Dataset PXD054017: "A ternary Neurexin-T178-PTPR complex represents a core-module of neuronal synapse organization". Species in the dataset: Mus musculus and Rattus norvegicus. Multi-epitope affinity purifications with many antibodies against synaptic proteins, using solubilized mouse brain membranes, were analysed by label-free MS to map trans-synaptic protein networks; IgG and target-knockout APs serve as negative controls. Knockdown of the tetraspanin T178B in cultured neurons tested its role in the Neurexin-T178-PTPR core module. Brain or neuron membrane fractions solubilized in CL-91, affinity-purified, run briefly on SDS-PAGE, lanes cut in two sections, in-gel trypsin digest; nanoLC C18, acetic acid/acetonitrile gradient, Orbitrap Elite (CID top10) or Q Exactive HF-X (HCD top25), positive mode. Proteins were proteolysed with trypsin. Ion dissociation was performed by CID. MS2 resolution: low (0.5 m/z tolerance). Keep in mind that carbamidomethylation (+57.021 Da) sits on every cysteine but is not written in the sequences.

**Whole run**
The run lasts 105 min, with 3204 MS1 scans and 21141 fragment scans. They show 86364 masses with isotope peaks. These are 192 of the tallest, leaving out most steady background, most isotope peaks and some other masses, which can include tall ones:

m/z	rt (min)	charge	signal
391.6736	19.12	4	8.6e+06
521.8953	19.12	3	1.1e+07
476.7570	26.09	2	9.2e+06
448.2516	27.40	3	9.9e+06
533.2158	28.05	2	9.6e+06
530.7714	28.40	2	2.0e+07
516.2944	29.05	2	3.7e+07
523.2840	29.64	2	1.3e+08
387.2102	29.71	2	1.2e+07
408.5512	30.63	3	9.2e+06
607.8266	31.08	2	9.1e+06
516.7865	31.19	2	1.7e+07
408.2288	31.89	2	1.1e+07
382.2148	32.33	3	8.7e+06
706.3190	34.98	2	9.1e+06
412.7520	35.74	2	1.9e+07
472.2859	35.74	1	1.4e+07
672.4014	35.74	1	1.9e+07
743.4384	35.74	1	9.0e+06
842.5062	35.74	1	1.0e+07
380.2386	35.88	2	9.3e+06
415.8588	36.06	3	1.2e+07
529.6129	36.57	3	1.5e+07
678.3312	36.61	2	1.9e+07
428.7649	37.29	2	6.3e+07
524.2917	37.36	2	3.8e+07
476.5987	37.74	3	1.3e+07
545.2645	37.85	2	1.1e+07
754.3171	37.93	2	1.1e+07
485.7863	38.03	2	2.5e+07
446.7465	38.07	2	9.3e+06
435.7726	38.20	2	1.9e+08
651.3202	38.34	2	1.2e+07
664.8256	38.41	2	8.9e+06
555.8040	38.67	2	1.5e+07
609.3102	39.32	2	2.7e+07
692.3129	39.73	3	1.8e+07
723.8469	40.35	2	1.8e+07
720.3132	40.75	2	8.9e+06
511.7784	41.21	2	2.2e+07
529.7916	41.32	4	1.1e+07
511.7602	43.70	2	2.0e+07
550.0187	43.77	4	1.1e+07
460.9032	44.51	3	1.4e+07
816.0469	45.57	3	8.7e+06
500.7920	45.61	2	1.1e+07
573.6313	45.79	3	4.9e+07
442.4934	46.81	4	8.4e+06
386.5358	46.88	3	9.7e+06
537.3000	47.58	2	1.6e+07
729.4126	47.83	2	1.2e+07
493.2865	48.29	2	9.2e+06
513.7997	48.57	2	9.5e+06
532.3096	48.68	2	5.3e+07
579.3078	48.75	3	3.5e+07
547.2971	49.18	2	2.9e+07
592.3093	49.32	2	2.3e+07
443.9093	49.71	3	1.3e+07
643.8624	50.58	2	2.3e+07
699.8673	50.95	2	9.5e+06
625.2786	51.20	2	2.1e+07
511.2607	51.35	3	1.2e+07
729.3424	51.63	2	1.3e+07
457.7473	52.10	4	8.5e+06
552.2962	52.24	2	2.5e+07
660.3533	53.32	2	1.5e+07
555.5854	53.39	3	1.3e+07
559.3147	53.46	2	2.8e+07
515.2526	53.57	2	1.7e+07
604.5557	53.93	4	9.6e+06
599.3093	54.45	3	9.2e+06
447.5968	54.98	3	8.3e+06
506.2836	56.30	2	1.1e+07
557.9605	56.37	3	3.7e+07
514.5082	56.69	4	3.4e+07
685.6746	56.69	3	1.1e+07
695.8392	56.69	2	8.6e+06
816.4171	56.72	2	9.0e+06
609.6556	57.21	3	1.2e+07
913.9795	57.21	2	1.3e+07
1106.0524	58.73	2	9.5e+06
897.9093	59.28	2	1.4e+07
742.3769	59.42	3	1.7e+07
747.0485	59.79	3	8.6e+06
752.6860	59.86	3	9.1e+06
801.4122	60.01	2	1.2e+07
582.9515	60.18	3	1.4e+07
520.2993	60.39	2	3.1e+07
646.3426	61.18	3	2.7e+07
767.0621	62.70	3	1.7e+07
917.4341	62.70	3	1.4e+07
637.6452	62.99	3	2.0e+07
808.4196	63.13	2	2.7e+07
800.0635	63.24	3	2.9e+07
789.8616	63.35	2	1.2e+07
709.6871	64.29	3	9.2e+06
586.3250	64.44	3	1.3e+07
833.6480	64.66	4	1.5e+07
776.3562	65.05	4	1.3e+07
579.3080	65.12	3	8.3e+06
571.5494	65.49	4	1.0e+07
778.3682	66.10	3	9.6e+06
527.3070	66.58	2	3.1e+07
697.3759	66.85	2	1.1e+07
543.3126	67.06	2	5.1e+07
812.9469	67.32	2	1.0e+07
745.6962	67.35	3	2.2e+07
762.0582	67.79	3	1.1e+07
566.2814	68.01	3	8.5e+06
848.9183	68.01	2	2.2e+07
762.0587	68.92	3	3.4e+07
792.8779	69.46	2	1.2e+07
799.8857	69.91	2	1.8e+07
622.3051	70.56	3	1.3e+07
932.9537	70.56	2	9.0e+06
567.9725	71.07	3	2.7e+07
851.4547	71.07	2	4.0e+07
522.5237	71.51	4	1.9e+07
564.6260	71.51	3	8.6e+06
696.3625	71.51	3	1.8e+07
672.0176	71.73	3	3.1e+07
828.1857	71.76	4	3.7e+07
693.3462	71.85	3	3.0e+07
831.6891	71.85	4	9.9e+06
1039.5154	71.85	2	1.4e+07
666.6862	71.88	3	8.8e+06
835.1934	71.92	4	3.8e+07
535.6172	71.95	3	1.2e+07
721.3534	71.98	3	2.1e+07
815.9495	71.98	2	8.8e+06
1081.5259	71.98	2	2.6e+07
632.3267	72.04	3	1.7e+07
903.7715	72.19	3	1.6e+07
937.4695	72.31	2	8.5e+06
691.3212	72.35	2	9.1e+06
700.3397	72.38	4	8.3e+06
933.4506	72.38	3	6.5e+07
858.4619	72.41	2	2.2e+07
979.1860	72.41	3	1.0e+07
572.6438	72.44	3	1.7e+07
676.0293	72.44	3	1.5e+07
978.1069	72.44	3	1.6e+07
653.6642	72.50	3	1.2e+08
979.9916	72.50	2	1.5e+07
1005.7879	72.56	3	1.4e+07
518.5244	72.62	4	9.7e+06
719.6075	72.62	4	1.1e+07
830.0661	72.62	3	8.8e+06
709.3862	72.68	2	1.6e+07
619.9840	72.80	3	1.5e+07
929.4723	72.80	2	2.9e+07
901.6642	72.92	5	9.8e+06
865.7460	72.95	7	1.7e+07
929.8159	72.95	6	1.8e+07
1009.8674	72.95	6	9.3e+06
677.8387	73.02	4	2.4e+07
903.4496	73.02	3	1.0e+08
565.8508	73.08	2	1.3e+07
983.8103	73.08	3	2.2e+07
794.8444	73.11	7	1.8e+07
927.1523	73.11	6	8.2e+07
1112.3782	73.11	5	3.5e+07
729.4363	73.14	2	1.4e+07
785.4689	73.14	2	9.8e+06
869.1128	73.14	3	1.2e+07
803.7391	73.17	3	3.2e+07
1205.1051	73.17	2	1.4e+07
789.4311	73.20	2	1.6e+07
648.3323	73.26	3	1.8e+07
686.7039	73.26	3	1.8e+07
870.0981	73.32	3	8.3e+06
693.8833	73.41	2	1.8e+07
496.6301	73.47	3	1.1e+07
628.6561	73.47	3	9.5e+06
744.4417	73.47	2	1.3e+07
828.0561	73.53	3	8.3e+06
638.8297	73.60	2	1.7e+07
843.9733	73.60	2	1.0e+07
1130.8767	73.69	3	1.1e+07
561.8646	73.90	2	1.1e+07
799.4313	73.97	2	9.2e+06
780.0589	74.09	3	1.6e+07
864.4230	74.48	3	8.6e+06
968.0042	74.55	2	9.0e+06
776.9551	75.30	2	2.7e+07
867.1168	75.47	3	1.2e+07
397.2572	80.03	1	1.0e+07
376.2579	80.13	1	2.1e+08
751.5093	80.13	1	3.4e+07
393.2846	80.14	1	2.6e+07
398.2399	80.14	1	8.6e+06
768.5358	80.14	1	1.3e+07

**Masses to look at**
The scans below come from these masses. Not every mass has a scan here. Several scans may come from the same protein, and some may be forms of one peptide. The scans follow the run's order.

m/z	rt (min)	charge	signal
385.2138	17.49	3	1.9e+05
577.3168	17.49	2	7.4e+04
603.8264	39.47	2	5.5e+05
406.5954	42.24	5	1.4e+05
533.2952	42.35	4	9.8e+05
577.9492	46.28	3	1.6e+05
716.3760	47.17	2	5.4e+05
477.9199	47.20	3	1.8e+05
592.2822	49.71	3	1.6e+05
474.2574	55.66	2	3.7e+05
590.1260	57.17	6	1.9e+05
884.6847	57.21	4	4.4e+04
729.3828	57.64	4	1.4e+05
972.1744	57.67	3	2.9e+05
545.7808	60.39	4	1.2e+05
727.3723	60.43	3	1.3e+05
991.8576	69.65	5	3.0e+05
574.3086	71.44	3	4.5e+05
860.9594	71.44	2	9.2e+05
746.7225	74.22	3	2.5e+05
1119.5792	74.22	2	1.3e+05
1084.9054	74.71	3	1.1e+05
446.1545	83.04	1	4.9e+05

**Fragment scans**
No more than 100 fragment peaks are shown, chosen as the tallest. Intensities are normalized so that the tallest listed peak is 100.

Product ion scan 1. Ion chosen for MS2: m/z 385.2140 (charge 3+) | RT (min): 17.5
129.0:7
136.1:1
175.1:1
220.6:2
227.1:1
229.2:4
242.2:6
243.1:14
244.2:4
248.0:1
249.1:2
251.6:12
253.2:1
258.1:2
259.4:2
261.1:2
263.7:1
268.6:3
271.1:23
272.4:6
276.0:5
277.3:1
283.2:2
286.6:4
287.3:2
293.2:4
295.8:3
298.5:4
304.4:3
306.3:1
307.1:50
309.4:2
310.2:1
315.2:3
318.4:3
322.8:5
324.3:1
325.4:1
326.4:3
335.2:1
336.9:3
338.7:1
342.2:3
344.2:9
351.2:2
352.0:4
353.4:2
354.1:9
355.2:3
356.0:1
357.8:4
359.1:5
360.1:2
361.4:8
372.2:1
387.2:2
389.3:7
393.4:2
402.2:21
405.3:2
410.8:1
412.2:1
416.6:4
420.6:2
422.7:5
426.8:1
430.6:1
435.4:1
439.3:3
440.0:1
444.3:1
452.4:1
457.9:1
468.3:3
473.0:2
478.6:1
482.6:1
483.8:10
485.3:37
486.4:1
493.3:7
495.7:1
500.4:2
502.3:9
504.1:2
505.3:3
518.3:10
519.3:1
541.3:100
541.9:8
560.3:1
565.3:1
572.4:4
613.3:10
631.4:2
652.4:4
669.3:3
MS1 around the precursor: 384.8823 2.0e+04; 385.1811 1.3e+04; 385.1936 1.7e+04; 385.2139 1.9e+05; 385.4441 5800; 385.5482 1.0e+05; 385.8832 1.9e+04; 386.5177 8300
Fragment matches: 243.1 is b4^2 | 271.1 is y5^2 | 307.1 is b5^2 | 315.2 is y3 | 344.2 is a3 | 354.1 is b3-H2O | 485.3 is b4 | 486.4 is b4+i | 541.3 is y5 | 613.3 is b5 | 669.3 is y6
Possible peptides:
1) RSQLQPEPAK, probable
2) QAARGGAGRPGR, outside chance

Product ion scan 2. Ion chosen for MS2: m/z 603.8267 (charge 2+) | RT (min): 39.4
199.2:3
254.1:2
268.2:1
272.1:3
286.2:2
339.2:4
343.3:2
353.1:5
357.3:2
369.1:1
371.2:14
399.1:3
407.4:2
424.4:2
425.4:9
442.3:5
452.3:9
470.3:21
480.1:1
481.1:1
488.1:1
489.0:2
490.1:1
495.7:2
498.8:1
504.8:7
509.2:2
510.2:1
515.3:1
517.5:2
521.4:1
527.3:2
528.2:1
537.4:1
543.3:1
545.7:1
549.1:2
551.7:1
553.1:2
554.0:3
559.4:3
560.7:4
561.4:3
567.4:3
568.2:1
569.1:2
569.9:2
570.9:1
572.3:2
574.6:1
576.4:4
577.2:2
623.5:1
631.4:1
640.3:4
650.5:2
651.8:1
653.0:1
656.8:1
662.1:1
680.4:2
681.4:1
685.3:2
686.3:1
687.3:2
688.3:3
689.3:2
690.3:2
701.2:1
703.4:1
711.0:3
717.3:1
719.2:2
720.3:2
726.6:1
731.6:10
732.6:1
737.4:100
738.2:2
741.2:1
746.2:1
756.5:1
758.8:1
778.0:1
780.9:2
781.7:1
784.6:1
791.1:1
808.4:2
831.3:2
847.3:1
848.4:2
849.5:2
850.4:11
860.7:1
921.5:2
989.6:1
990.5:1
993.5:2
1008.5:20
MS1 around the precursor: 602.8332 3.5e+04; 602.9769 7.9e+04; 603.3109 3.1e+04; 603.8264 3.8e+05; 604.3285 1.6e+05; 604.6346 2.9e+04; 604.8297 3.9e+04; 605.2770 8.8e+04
Fragment matches: 272.1 is y2 | 339.2 is b4-H2O | 357.3 is b4 | 442.3 is a5 | 452.3 is b5-H2O | 470.3 is b5 | 576.4 is y5-NH3 | 720.3 is y7-NH3 | 737.4 is y7 | 738.2 is y7+i | 850.4 is y8
Possible peptides:
1) LVGSLSGAYSPR, secure

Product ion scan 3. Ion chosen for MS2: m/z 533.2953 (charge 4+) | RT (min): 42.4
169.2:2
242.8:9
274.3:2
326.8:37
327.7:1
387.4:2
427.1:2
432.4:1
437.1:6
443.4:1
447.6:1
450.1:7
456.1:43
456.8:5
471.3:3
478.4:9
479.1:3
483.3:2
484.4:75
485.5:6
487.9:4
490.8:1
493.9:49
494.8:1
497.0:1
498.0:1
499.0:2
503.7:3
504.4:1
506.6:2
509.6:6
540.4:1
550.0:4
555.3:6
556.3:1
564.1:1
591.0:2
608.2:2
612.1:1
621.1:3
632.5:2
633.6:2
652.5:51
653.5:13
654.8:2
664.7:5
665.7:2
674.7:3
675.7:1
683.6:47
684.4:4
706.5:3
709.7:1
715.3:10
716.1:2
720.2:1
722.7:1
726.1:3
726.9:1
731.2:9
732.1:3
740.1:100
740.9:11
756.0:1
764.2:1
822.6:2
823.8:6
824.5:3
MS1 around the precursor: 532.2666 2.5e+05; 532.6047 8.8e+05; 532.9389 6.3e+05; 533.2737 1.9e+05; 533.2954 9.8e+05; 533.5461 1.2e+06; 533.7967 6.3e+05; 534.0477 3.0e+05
Fragment matches: 242.8 is y4^2 | 484.4 is y4 | 550.0 is y10^2 | 555.3 is y5 | 556.3 is y5+i | 715.3 is b13^2 | 823.8 is y15^2
Possible peptides:
1) LNRTAVTEFILLGFAPDPR, favoured

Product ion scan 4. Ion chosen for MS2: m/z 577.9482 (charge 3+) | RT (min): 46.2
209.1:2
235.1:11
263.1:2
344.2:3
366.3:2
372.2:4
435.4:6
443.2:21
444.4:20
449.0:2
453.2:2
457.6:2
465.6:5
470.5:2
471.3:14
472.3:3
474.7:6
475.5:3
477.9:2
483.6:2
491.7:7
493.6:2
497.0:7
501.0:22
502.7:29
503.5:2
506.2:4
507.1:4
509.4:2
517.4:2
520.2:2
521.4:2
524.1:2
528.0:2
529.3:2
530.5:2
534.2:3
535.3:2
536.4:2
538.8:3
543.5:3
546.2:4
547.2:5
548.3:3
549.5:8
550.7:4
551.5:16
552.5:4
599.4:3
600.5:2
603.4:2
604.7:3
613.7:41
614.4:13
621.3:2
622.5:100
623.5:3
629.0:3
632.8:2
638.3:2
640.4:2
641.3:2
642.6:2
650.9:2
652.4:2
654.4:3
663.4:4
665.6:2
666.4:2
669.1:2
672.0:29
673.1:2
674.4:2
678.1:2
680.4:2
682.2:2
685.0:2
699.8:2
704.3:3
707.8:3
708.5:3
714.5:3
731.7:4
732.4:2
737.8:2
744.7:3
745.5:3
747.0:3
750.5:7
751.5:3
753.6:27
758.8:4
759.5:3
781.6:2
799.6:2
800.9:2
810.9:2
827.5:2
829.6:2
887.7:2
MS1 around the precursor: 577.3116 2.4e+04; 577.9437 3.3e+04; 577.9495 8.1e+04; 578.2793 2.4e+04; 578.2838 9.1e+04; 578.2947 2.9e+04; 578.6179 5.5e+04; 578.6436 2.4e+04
Fragment matches: 471.3 is b4-H2O | 472.3 is b4-H2O+i | 501.0 is y9^2 | 502.7 is y13^3 | 613.7 is b11^2 | 622.5 is y11^2 | 663.4 is y6 | 672.0 is y12^2 | 750.5 is y7 | 751.5 is y7+i | 753.6 is y13^2
Possible peptides:
1) EPYVQDIHSVGSLCK, secure

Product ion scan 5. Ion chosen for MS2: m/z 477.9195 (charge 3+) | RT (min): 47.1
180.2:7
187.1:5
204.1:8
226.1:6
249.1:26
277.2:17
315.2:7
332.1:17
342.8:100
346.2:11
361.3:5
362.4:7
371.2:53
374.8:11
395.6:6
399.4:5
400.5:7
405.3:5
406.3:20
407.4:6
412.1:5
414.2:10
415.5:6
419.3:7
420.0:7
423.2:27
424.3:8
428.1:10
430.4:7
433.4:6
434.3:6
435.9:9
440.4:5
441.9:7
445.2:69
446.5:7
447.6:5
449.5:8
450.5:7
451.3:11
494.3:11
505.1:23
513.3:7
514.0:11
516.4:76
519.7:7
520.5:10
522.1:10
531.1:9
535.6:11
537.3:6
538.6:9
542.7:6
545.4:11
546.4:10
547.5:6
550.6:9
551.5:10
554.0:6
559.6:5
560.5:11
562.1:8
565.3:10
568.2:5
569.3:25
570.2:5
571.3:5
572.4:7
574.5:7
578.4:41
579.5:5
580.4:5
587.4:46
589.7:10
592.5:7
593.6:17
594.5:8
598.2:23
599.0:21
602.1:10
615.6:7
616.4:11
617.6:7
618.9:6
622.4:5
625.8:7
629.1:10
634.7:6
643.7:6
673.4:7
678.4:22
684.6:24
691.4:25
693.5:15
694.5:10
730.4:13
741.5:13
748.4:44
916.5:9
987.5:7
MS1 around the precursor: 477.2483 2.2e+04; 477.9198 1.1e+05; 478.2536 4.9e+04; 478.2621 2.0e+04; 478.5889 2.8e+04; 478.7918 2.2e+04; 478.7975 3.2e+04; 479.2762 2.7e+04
Fragment matches: 187.1 is y2-NH3 | 204.1 is y2 | 249.1 is a2 | 277.2 is b2 | 315.2 is y3-NH3 | 342.8 is y7^2 | 371.2 is y8^2 | 374.8 is b7^2 | 406.3 is b3 | 407.4 is b3+i | 414.2 is b8-H2O^2 | 423.2 is b8^2 | 435.9 is y9^2 | 445.2 is y4 | 494.3 is b10^2 | 514.0 is y11^2 | 516.4 is y5 | 578.4 is y12^2 | 587.4 is y6 | 691.4 is b6 | 730.4 is b7-H2O | 741.5 is y8 | 748.4 is b7 | 916.5 is b9 | 987.5 is b10
Possible peptides:
1) YIEVGEGPAALQGK, secure

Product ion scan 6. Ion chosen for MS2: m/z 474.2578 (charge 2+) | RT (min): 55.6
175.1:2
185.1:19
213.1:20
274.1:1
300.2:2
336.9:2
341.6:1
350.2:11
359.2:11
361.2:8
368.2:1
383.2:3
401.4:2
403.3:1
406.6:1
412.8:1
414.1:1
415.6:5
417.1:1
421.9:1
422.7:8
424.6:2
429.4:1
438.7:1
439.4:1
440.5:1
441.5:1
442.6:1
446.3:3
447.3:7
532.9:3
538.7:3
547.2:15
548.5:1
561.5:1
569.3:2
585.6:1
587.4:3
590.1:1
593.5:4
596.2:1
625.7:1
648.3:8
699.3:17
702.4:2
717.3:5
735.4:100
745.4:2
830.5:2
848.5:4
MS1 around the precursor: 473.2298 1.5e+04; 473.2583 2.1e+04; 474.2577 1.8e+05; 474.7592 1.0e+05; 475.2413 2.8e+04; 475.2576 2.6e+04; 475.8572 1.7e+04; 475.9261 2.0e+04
Fragment matches: 185.1 is a2 | 213.1 is b2 | 300.2 is b3 | 359.2 is y5-H2O^2 | 361.2 is y2 | 383.2 is b4-H2O | 547.2 is y3 | 587.4 is b5 | 648.3 is y4 | 717.3 is y5-H2O | 735.4 is y5 | 848.5 is y6
Possible peptides:
1) VLSTWWR, secure

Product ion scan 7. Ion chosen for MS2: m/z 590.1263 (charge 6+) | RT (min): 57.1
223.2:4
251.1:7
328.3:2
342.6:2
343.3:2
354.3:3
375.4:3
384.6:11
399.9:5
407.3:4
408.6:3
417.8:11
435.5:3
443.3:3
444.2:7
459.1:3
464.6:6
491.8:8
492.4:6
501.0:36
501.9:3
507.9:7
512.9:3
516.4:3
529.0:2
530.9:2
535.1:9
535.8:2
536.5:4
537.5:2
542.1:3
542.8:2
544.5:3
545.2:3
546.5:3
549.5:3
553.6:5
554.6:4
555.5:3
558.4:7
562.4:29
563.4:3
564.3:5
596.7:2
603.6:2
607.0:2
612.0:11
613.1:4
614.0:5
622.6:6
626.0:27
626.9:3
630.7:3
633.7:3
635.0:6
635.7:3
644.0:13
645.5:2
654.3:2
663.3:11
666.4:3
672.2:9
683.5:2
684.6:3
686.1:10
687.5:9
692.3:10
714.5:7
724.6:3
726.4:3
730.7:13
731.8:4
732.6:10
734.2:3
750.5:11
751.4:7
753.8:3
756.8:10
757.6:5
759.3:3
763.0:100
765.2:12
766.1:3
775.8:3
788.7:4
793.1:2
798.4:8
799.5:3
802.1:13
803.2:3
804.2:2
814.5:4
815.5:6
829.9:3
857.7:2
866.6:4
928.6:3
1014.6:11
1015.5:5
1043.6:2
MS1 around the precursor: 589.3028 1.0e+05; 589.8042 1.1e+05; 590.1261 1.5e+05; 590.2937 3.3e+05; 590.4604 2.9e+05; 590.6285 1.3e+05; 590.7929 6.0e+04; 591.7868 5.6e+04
Compared with scan 4, the neutral mass is about 1803.89 Da heavier. The peaks in common include that scan's y6, y7 and y9^2.
Fragment matches: 407.3 is b3 | 501.0 is y9^2 | 536.5 is b4 | 564.3 is y5 | 626.0 is b10^2 | 663.3 is y6 | 683.5 is b5 | 692.3 is y18^3 | 730.7 is y19^3 | 750.5 is y7 | 751.4 is y7+i | 763.0 is y20^3 | 765.2 is b19^3 | 798.4 is b6 | 799.5 is b6+i | 1014.6 is b8 | 1015.5 is b8+i
Possible peptides:
1) LRHEFDSEHVPDLTKEPYVQDIHSVGSLCK, secure

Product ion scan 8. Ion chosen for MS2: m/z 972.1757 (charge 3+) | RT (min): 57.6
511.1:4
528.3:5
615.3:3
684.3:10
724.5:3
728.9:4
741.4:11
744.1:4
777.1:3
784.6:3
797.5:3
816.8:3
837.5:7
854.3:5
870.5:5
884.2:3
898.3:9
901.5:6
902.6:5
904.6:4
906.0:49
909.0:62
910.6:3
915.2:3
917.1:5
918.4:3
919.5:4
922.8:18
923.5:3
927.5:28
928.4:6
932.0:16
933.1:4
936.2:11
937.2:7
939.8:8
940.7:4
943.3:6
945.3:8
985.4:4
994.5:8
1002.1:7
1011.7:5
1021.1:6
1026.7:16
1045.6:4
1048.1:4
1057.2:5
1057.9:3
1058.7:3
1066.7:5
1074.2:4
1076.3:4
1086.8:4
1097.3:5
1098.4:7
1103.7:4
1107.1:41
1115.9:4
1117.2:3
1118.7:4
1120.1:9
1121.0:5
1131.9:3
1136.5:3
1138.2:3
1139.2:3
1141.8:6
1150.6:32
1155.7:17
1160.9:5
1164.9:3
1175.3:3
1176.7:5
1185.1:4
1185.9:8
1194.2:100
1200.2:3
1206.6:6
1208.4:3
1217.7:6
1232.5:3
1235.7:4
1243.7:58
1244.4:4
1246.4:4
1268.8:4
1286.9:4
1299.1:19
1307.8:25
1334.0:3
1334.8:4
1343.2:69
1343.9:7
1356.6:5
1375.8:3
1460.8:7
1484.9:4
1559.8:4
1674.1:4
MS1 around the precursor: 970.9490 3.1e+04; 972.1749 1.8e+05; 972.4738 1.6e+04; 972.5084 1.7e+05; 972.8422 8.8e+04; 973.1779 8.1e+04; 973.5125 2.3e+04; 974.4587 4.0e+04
Fragment matches: 528.3 is b5 | 615.3 is b6 | 684.3 is y7 | 741.4 is y8 | 837.5 is y16^2 | 870.5 is y9 | 927.5 is y10 | 928.4 is y10+i | 936.2 is b17-H2O^2 | 1002.1 is y19^2 | 1011.7 is b10 | 1026.7 is y11 | 1107.1 is y21^2 | 1150.6 is y22^2 | 1155.7 is y12 | 1194.2 is y23^2 | 1243.7 is y24^2 | 1268.8 is y13 | 1299.1 is y25-H2O^2 or y25-NH3^2 | 1307.8 is y25^2 | 1343.2 is y26^2 | 1559.8 is y15
Possible peptides:
1) TQAQVSSPIVTENKYIEVGEGPAALQGK, secure

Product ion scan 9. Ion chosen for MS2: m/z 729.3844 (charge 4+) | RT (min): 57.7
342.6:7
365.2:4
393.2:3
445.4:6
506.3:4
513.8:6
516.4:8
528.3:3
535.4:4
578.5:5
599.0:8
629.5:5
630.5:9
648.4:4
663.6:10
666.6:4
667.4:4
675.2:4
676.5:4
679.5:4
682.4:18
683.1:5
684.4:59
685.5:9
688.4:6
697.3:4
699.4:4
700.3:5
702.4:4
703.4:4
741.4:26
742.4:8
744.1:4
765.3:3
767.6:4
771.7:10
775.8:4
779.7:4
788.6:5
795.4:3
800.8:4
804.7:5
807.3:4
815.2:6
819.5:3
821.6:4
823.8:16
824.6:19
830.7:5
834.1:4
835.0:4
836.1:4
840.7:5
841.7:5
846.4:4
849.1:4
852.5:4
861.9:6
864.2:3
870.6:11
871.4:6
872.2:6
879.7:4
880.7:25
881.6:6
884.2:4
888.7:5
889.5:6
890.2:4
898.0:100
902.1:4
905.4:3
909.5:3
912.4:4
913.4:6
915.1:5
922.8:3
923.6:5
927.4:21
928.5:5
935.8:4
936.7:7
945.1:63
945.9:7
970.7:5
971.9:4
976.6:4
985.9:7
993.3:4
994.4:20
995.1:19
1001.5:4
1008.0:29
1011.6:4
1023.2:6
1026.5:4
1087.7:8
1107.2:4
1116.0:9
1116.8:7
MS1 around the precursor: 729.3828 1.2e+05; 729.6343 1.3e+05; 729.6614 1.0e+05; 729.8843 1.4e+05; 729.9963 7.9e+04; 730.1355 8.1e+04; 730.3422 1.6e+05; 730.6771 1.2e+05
The same neutral mass as scan 8, at another charge and at about the same time. Recurring here: scan 8's b5, b10, y7, y8, y9, y10 and y11.
Fragment matches: 516.4 is y5 | 528.3 is b5 | 684.4 is y7 | 685.5 is y7+i | 702.4 is b7 | 741.4 is y8 | 823.8 is b15^2 | 870.6 is y9 | 871.4 is y9+i | 880.7 is b16^2 | 912.4 is b9 | 927.4 is y10 | 928.5 is y10+i | 945.1 is b17^2 | 994.4 is b18^2 or b10-NH3 | 1011.6 is b10 | 1026.5 is y11 | 1087.7 is b20^2 | 1116.0 is b21^2
Possible peptides:
1) TQAQVSSPIVTENKYIEVGEGPAALQGK, secure

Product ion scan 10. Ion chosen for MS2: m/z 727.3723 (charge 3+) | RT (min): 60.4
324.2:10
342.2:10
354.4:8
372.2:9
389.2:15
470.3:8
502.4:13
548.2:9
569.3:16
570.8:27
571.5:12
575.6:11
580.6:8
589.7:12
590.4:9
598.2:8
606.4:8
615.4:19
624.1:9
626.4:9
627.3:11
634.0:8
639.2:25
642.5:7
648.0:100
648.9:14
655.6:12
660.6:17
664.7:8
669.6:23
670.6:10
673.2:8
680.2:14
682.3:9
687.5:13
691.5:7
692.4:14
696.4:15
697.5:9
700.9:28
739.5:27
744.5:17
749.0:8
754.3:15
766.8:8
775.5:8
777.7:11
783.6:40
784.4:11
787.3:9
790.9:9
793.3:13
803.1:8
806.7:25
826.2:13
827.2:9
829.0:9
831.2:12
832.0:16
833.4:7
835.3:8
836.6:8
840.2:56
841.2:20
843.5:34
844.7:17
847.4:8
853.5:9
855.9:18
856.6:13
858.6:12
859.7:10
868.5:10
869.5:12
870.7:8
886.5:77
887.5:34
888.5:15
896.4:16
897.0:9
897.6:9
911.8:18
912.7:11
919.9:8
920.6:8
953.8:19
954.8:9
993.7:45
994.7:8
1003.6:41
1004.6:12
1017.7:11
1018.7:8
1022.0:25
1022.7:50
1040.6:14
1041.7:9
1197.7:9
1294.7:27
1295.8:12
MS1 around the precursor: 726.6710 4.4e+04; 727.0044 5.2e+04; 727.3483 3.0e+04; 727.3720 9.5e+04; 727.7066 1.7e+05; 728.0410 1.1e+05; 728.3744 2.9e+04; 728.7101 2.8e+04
Fragment matches: 324.2 is b3-H2O | 342.2 is b3 | 372.2 is y3-NH3 | 389.2 is y3 | 470.3 is b4 | 502.4 is y4 | 569.3 is b5 | 615.4 is y5 | 626.4 is b6 | 648.0 is y11^2 | 669.6 is b12^2 | 739.5 is b7 | 744.5 is y6 | 783.6 is b14^2 | 806.7 is y14^2 | 840.2 is b15^2 | 843.5 is y7 | 844.7 is y7+i | 886.5 is b8 | 887.5 is b8+i | 896.4 is b16^2 | 919.9 is y16^2 | 953.8 is b17^2 | 993.7 is y17^2 | 1003.6 is y8 | 1004.6 is y8+i | 1017.7 is b18^2 | 1040.6 is b10 | 1041.7 is b10+i | 1197.7 is y10 | 1294.7 is y11 | 1295.8 is y11+i
Possible peptides:
1) HGFQVGLFPGHCVELINQK, secure

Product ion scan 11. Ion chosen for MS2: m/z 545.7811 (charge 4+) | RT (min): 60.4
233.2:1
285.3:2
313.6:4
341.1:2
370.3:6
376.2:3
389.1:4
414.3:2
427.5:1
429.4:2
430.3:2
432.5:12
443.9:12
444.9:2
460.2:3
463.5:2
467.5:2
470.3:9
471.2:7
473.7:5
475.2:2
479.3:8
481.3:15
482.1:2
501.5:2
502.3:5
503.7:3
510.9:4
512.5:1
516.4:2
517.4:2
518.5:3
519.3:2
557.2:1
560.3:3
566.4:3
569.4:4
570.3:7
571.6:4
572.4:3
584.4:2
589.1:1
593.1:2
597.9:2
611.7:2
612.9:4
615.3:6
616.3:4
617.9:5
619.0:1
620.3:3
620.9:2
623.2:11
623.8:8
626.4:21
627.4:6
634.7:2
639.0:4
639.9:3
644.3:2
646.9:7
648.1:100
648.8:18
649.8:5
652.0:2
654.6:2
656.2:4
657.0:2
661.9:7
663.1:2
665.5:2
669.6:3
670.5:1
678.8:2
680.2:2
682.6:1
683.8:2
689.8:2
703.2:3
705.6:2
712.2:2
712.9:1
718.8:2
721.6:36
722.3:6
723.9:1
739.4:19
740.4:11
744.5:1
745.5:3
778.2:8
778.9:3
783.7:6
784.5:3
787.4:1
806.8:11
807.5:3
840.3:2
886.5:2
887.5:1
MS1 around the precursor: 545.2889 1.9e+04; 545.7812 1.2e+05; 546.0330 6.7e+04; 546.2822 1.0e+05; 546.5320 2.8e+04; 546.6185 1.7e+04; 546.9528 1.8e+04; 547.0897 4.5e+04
The same neutral mass as scan 10, in a different charge state and at about the same time. Shared peaks include that scan's b4, b5, b6, b7, y5, y11^2 and y14^2.
Fragment matches: 432.5 is y11^3 | 443.9 is b8^2 | 470.3 is b4 | 481.3 is y12^3 | 569.4 is b5 | 615.3 is y5 | 626.4 is b6 | 627.4 is b6+i | 648.1 is y11^2 | 721.6 is y12^2 | 739.4 is b7 | 740.4 is b7+i | 778.2 is y13^2 | 806.8 is y14^2
Possible peptides:
1) HGFQVGLFPGHCVELINQK, secure

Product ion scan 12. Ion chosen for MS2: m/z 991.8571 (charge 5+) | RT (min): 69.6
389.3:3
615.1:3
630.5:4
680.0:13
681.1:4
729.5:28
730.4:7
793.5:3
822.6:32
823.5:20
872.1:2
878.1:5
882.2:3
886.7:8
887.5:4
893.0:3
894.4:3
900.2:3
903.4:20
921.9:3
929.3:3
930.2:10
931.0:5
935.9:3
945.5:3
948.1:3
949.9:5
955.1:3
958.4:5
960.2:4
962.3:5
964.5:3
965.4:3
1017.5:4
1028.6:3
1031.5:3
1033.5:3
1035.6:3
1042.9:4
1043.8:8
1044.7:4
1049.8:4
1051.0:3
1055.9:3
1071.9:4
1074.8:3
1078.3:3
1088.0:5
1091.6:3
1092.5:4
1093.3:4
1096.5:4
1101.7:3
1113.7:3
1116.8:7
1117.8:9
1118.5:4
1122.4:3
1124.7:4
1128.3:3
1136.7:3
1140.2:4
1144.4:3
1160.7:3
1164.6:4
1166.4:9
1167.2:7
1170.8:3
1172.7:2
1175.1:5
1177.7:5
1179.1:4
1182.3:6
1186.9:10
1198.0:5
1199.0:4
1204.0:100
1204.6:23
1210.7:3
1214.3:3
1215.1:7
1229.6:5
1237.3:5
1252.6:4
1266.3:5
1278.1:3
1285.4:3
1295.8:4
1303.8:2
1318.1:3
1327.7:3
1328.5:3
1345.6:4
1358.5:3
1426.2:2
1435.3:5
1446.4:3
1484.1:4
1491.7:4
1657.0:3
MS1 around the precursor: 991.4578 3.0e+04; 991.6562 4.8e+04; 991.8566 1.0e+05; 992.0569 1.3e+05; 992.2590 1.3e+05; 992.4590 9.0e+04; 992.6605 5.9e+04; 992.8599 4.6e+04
Fragment matches: none
Possible peptides: unknown

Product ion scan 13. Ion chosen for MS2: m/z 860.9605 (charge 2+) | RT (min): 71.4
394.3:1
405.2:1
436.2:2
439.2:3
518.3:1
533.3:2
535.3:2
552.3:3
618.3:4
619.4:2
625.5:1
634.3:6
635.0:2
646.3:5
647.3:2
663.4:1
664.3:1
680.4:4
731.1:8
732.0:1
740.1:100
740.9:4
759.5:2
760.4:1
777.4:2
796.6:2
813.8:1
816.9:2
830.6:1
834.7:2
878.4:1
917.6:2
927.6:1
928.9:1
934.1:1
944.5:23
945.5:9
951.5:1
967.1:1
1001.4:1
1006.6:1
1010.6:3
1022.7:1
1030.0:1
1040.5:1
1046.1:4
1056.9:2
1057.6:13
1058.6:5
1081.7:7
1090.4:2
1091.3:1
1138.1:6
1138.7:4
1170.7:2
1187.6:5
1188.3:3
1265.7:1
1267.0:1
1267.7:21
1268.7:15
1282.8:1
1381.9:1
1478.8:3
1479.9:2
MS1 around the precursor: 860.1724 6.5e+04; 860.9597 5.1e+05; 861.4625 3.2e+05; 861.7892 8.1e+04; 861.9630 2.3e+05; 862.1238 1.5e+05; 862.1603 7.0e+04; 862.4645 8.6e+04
Fragment matches: 436.2 is b4-H2O | 439.2 is y3 | 533.3 is b5-H2O | 535.3 is y4-NH3 | 552.3 is y4 | 634.3 is y10^2 | 646.3 is b6-H2O | 680.4 is y5 | 731.1 is y12-H2O^2 | 740.1 is y12^2 | 777.4 is b7 | 944.5 is y7 | 945.5 is y7+i | 1057.6 is y8 | 1058.6 is y8+i | 1267.7 is y10 | 1268.7 is y10+i | 1478.8 is y12 | 1479.9 is y12+i
Possible peptides:
1) ELPNPLLTYQLYEK, secure

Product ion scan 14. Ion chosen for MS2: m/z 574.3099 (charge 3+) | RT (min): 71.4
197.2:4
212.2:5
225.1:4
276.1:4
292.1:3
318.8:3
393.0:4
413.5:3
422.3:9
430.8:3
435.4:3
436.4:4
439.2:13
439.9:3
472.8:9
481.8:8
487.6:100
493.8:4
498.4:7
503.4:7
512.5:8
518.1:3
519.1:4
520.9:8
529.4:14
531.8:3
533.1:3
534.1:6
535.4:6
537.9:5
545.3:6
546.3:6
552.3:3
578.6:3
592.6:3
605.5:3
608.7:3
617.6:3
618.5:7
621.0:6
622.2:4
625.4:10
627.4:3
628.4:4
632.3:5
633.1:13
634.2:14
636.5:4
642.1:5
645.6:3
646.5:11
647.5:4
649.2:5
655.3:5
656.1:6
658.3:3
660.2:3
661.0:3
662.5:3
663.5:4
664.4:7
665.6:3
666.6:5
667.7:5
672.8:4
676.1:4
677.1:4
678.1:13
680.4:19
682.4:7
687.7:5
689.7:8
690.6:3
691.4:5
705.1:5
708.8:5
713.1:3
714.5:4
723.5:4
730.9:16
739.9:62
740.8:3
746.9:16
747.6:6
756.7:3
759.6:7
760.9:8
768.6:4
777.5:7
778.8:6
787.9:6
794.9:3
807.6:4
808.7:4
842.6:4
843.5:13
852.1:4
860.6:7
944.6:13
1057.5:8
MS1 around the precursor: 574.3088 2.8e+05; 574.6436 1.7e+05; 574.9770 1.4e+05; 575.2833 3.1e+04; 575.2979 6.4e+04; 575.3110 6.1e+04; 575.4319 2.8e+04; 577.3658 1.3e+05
Same neutral mass as scan 13, at another charge and at about the same time. The peaks in common include that scan's b7, y3, y4, y5, y7, y8, y10^2 and y12^2.
Fragment matches: 422.3 is y3-NH3 or y6^2 | 439.2 is y3 | 472.8 is y7^2 | 529.4 is y8^2 | 552.3 is y4 | 625.4 is y10-H2O^2 | 633.1 is b11-H2O^2 | 634.2 is y10^2 | 646.5 is b6-H2O | 647.5 is b6-H2O+i | 664.4 is b6 | 665.6 is b6+i | 680.4 is y5 | 691.4 is y11^2 | 730.9 is y12-H2O^2 | 739.9 is y12^2 | 777.5 is b7 | 843.5 is y6 | 944.6 is y7 | 1057.5 is y8
Possible peptides:
1) ELPNPLLTYQLYEK, secure

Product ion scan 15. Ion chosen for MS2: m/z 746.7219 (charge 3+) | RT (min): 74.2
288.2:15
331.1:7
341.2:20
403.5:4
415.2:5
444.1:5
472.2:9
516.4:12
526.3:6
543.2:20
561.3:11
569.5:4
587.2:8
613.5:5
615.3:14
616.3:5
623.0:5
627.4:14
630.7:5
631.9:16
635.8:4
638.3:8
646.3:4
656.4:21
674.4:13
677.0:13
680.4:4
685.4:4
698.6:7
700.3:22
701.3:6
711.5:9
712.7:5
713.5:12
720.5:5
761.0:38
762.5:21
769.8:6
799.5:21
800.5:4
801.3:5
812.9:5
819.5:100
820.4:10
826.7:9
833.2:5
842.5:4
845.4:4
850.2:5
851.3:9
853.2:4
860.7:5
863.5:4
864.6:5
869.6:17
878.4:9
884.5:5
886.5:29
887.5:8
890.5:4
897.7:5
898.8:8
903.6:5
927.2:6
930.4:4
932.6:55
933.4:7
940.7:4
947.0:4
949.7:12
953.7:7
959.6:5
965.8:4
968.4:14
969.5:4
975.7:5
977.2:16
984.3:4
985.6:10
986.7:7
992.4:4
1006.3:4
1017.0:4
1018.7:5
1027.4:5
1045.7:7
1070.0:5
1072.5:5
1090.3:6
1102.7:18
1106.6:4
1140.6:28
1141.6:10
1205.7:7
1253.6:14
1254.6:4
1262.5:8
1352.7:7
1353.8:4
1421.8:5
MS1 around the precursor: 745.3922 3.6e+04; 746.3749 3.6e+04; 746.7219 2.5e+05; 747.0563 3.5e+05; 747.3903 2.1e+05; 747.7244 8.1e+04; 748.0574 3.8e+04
Fragment matches: 341.2 is y3 | 472.2 is y4 | 526.3 is b5 | 587.2 is y5 | 627.4 is b6 or b12^2 | 677.0 is b13^2 | 685.4 is y13^2 | 700.3 is y6 | 701.3 is y6+i | 711.5 is b14-H2O^2 | 761.0 is b15-H2O^2 | 799.5 is y7 | 800.5 is y7+i | 826.7 is b16^2 | 851.3 is b8-H2O | 869.6 is b8 or y8-NH3 | 886.5 is y8 | 887.5 is y8+i | 949.7 is b18^2 | 968.4 is b9 | 969.5 is b9+i | 985.6 is y9 | 986.7 is y9+i | 1140.6 is b11 | 1141.6 is b11+i | 1253.6 is b12 | 1254.6 is b12+i | 1352.7 is b13 | 1353.8 is b13+i
Possible peptides:
1) APDELTLEVGDIVSVIDMPPK, secure

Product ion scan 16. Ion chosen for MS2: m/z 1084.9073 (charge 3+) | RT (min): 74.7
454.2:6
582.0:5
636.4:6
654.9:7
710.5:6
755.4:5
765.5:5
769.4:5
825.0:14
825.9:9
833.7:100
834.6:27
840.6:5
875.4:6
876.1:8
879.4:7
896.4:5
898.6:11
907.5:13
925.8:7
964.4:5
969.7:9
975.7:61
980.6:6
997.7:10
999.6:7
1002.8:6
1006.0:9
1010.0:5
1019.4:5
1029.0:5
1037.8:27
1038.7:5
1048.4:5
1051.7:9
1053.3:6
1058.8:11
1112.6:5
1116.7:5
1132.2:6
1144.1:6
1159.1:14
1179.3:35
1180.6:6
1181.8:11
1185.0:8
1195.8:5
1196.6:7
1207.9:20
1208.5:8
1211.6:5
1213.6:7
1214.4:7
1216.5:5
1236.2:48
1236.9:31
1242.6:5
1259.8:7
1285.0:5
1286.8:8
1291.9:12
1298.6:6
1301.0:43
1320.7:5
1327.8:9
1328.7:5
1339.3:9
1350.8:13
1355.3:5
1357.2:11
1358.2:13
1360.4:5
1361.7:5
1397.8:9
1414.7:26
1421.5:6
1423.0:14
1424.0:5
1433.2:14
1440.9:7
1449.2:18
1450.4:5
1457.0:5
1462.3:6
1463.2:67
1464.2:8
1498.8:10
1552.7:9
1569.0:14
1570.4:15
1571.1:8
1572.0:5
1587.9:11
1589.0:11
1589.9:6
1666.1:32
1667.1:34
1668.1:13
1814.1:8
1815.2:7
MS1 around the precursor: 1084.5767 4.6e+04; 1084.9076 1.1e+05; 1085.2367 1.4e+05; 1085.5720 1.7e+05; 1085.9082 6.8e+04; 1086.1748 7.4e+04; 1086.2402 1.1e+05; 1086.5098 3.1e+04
Fragment matches: 765.5 is b7-NH3 | 825.0 is y23^3 | 833.7 is b16-H2O^2 | 964.4 is y17^2 | 975.7 is b10-H2O or y27^3 | 1037.8 is y18^2 | 1116.7 is y10 | 1179.3 is y21^2 | 1207.9 is y22^2 | 1236.2 is y23^2 | 1291.9 is y24-H2O^2 | 1298.6 is b24^2 | 1301.0 is y24^2 | 1414.7 is y26^2 | 1423.0 is b14-NH3 | 1424.0 is b14-NH3+i | 1463.2 is y27^2 | 1569.0 is b15-H2O | 1666.1 is b16-H2O | 1814.1 is y16 | 1815.2 is y16+i
Possible peptides:
1) CPAPNLEGGPSVFIFPPN(+0.98)IKDVLMISLTPK, favoured

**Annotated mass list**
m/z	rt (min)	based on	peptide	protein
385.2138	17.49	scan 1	RSQLQPEPAK	Erc2
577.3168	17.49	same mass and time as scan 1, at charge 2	RSQLQPEPAK	Erc2
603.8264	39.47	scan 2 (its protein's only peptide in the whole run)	LVGSLSGAYSPR	Alg14 (rests on one peptide)
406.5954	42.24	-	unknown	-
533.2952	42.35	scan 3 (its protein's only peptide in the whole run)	LNRTAVTEFILLGFAPDPR (uncertain)	Or13p9, if the peptide is right (rests on one peptide)
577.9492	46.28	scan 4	EPYVQDIHSVGSLCK	Arhgap32
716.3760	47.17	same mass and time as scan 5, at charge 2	YIEVGEGPAALQGK	Arhgap32
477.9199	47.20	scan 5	YIEVGEGPAALQGK	Arhgap32
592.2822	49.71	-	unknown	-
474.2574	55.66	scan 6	VLSTWWR	Arhgap32
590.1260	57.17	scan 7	LRHEFDSEHVPDLTKEPYVQDIHSVGSLCK	Arhgap32
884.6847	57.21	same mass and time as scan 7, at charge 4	LRHEFDSEHVPDLTKEPYVQDIHSVGSLCK	Arhgap32
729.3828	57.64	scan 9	TQAQVSSPIVTENKYIEVGEGPAALQGK	Arhgap32
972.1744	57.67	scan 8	TQAQVSSPIVTENKYIEVGEGPAALQGK	Arhgap32
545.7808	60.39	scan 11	HGFQVGLFPGHCVELINQK	Arhgap32
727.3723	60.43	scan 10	HGFQVGLFPGHCVELINQK	Arhgap32
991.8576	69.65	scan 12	unknown	-
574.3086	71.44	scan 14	ELPNPLLTYQLYEK	Arhgap32
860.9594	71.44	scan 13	ELPNPLLTYQLYEK	Arhgap32
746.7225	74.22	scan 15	APDELTLEVGDIVSVIDMPPK	Arhgap32
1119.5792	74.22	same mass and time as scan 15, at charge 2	APDELTLEVGDIVSVIDMPPK	Arhgap32
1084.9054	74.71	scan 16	CPAPNLEGGPSVFIFPPN(+0.98)IKDVLMISLTPK (uncertain)	Ighg2b, if the peptide is right
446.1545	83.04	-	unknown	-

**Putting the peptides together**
- Scans 4, 5, 6, 7, 8, 9, 10, 11, 13, 14 and 15: 8 peptides of Rho GTPase-activating protein 32 (Arhgap32, Q811P8). These scans cover residues 274-301, 304-322, 418-447, 452-465 and 607-634 of its 2089 residues.